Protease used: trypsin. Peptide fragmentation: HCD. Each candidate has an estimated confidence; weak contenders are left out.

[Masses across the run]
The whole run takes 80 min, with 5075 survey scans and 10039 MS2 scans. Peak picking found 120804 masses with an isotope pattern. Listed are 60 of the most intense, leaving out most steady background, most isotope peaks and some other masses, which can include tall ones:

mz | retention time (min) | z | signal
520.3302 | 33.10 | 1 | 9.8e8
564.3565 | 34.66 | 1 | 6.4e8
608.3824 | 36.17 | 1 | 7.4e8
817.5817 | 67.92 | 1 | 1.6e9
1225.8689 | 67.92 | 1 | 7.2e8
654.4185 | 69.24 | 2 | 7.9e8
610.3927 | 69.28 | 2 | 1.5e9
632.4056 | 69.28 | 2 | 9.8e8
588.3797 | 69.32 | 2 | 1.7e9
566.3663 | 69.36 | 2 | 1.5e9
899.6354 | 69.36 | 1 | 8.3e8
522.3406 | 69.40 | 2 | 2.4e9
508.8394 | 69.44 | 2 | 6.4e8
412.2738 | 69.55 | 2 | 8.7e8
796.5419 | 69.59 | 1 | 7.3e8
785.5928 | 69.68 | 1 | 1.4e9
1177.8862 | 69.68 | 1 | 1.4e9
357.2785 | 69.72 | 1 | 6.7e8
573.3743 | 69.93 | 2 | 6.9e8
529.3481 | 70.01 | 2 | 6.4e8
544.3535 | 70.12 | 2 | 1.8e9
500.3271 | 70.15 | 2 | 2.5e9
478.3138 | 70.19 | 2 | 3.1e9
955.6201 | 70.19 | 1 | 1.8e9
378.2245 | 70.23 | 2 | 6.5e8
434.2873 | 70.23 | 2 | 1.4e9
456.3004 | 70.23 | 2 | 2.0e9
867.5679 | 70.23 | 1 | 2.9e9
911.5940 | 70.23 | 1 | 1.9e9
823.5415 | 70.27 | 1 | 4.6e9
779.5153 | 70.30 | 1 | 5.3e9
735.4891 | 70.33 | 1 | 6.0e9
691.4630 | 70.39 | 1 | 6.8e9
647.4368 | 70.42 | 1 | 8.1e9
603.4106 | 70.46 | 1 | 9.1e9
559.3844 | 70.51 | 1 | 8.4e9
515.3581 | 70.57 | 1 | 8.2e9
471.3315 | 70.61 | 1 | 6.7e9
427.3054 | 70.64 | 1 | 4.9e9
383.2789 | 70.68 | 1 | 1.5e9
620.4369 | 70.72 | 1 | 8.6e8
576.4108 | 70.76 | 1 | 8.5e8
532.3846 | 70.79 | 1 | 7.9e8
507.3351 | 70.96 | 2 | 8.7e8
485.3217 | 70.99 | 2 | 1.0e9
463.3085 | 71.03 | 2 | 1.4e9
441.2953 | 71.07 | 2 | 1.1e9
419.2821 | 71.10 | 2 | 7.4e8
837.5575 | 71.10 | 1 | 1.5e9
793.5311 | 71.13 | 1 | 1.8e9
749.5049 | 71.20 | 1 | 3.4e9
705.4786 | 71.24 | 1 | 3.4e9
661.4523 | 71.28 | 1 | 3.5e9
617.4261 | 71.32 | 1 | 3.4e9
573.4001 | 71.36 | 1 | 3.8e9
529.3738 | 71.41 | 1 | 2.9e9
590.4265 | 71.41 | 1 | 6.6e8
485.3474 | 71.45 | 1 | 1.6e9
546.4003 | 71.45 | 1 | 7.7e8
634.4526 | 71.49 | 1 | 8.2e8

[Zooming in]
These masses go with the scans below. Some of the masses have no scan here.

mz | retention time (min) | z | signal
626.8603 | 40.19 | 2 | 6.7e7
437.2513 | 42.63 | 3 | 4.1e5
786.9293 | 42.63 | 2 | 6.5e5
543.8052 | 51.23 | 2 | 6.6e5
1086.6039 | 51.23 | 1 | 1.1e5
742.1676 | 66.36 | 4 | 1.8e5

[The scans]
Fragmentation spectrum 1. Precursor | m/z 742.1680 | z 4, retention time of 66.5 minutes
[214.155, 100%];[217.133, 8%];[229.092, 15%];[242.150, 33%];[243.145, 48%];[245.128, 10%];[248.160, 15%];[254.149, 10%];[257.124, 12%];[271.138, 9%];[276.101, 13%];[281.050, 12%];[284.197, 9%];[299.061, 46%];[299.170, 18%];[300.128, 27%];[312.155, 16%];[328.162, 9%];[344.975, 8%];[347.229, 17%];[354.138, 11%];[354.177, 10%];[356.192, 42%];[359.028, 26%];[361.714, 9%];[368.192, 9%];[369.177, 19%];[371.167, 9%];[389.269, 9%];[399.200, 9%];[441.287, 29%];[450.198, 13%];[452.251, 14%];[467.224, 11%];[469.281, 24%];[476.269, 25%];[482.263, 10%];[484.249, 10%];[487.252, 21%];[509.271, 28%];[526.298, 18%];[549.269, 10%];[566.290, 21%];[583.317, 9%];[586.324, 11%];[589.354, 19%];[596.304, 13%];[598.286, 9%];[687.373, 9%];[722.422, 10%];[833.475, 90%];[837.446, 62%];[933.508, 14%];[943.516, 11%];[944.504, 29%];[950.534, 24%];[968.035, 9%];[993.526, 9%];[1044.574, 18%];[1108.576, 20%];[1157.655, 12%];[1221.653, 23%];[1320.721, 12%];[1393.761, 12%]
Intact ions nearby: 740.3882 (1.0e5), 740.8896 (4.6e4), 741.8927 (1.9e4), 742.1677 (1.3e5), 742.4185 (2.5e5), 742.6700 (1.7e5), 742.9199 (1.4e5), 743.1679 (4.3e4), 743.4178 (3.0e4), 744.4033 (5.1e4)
Explained peaks: 248.160 y2, 347.229 y3, 476.269 y4, 589.354 y5, 833.475 y7, 1108.576 y9, 1221.653 y10, 1320.721 y11, 242.150 b2, 299.170 b3, 356.192 b4, 469.281 b5, 526.298 b6, 722.422 b8, 837.446 b9, 950.534 b10, 943.516 y8-H2O, 944.504 y8-NH3, 1044.574 y9-CH4SO, 1157.655 y10-CH4SO, 214.155 a2, 217.133 internal-PF-CO, 229.092 internal-NN, 245.128 internal-PF, 254.149 internal-GPV, 257.124 internal-NAA, 276.101 internal-M[Oxidation]Q, 284.197 internal-ALV, 300.128 internal-NNA, 312.155 internal-PVD, 328.162 internal-VNN, 369.177 internal-GPVD, 371.167 internal-NNAA, 399.200 internal-VNNA, 487.252 internal-PFLE, 586.324 internal-PFLEV, 687.373 internal-PFLEVT
Putative peptide: [Carbamidomethyl]-ALGGIGPVDLLVNNAALVIM[Oxidation]QPFLEVTK
Probability: 0.75
Other possibilities: something else, probability 0.25

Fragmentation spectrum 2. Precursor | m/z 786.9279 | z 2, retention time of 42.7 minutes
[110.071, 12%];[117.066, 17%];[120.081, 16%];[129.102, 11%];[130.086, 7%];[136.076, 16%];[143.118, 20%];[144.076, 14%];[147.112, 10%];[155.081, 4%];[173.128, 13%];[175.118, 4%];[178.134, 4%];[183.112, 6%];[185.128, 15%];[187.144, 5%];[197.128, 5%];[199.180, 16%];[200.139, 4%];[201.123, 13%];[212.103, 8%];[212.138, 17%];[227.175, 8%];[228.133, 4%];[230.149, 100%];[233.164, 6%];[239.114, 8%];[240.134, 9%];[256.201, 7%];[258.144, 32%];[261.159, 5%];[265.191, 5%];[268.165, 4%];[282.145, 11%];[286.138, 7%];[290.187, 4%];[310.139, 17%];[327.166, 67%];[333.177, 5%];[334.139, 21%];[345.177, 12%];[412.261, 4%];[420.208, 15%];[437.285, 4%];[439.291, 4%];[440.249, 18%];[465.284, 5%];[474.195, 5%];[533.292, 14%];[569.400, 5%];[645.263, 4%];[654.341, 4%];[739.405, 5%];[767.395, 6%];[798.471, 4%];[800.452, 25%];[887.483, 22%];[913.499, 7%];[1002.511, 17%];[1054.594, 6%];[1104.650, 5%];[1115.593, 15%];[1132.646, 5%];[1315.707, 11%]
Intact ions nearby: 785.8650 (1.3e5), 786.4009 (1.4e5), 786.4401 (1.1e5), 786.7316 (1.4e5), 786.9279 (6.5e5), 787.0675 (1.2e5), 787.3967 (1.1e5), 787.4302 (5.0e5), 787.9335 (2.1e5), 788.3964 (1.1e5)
Explained peaks: 147.112 y1, 333.177 y3, 420.208 y4, 533.292 y5, 800.452 y8, 887.483 y9, 1002.511 y10, 1115.593 y11, 1315.707 y13, 258.144 b2, 345.177 b3, 129.102 y1-H2O, 130.086 y1-NH3, 240.134 b2-H2O, 327.166 b3-H2O, 440.249 b4-H2O, 117.066 a1, 230.149 a2, 155.081 internal-PG, 173.128 internal-IS-CO, 183.112 internal-IS-H2O, 199.180 internal-II-CO, 201.123 internal-IS, 227.175 internal-II, 268.165 internal-PGI
Putative peptide: [Carbamidomethyl]-SISIIDSPGILSGEK
Probability: 0.70
Other possibilities: something else, probability 0.30

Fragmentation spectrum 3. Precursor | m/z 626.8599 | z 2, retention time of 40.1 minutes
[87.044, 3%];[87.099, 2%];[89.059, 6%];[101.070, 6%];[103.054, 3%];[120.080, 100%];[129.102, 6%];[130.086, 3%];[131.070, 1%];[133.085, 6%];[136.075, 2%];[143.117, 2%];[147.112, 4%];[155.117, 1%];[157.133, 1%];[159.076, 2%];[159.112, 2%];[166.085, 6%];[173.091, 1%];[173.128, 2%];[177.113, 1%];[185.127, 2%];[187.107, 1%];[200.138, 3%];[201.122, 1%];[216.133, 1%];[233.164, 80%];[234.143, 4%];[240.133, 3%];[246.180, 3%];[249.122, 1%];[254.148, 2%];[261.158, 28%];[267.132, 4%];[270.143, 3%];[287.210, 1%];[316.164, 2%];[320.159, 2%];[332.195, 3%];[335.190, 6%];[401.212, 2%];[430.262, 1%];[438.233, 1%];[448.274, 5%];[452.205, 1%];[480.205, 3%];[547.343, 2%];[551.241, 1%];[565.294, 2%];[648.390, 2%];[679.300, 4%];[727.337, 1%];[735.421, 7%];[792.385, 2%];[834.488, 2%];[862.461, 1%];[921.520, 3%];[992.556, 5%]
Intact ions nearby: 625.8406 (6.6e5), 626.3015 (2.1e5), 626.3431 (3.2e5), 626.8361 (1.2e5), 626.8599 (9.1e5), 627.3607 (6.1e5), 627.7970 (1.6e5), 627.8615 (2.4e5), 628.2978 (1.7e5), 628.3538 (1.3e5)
Explained peaks: 147.112 y1, 234.143 y2, 335.190 y3, 448.274 y4, 547.343 y5, 648.390 y6, 735.421 y7, 834.488 y8, 921.520 y9, 992.556 y10, 261.158 b2, 332.195 b3, 129.102 y1-H2O, 130.086 y1-NH3, 216.133 y2-H2O, 430.262 y4-H2O, 401.212 b4-H2O, 233.164 a2, 157.133 internal-LA-CO, 159.076 internal-AS, 159.112 internal-SV-CO, 173.128 internal-TV-CO, 185.127 internal-LA, 187.107 internal-SV, 201.122 internal-TV, 120.080 imm(F)
Putative peptide: FLASVSTVLTSK
Probability: 0.50
Other possibilities: FIASVSTVLTSK, probability 0.50

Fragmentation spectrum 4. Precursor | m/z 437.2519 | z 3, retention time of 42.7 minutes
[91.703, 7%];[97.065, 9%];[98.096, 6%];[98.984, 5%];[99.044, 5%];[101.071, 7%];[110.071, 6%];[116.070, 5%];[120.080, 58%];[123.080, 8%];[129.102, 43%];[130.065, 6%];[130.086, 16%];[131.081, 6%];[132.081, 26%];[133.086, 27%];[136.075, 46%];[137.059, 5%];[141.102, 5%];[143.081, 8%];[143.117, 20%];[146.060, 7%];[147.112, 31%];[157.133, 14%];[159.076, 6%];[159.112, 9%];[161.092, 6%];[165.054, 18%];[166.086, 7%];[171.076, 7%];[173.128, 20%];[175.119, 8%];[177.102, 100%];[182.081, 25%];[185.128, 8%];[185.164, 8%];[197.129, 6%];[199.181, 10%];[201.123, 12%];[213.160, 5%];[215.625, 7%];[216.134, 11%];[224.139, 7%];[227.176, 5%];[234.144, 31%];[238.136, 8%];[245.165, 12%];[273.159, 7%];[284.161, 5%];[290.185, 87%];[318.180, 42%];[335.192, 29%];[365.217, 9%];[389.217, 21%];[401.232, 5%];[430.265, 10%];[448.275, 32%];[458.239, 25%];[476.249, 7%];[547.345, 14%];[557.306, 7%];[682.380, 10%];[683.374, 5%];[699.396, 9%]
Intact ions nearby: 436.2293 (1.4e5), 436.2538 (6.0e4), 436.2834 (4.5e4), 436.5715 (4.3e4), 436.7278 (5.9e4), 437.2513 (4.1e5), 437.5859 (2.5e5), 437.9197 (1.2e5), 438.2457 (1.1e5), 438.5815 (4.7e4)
Explained peaks: 147.112 y1, 234.144 y2, 335.192 y3, 448.275 y4, 547.345 y5, 318.180 b2, 389.217 b3, 476.249 b4, 129.102 y1-H2O, 130.086 y1-NH3, 216.134 y2-H2O, 430.265 y4-H2O, 458.239 b4-H2O, 557.306 b5-H2O, 177.102 a1, 290.185 a2, 131.081 internal-AS-CO, 157.133 internal-LA-CO, 159.076 internal-AS, 173.128 internal-TV-CO, 185.128 internal-LA, 185.164 internal-VL-CO, 201.123 internal-TV, 213.160 internal-VL, 120.080 imm(F)
Putative peptide: [Carbamidomethyl]-FLASVSTVLTSK
Probability: 0.35
Other possibilities: [Carbamidomethyl]-FIASVSTVLTSK, probability 0.35; something else, probability 0.30

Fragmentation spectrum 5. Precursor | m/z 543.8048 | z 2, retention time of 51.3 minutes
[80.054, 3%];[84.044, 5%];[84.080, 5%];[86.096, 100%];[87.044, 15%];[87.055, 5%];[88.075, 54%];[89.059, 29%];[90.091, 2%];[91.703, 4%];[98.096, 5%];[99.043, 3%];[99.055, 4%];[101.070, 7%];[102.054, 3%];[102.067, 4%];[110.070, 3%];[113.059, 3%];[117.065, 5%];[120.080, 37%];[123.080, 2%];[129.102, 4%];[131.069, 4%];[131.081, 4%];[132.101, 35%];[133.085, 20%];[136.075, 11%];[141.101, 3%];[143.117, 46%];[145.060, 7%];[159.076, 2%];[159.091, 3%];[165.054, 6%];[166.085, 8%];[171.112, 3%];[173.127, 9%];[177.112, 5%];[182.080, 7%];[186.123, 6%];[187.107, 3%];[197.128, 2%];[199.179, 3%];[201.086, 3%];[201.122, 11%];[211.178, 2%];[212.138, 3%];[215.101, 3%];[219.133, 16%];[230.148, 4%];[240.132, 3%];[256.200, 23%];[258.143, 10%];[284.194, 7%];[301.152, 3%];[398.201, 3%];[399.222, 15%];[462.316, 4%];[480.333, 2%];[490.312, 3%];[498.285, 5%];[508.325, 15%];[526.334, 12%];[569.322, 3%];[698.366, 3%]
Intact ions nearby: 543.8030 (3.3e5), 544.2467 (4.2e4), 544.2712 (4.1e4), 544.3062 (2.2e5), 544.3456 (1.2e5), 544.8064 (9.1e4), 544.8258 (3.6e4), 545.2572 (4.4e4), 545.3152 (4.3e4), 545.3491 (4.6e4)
Explained peaks: 132.101 y1, 219.133 y2, 171.112 b1, 284.194 b2, 399.222 b3, 498.285 b4, 569.322 b5, 698.366 b6, 201.122 y2-H2O, 258.143 y3-H2O, 143.117 a1, 256.200 a2, 117.065 internal-GS-CO, 145.060 internal-GS, 187.107 internal-DV-CO, 201.086 internal-AE, 215.101 internal-DV, 84.044 imm(E-H2O), 86.096 imm(L/I), 102.054 imm(E)
Putative peptide: [Carbamidomethyl]-LLDVAELGSL
Probability: 0.85
Other possibilities: something else, probability 0.15

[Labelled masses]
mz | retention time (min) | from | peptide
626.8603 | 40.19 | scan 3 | FLASVSTVLTSK (I or L uncertain)
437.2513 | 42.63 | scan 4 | [Carbamidomethyl]-FLASVSTVLTSK (only a guess)
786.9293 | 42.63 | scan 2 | [Carbamidomethyl]-SISIIDSPGILSGEK (uncertain)
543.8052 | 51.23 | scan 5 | [Carbamidomethyl]-LLDVAELGSL
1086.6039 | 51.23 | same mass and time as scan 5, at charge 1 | [Carbamidomethyl]-LLDVAELGSL
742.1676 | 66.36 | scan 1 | [Carbamidomethyl]-ALGGIGPVDLLVNNAALVIM[Oxidation]QPFLEVTK (uncertain)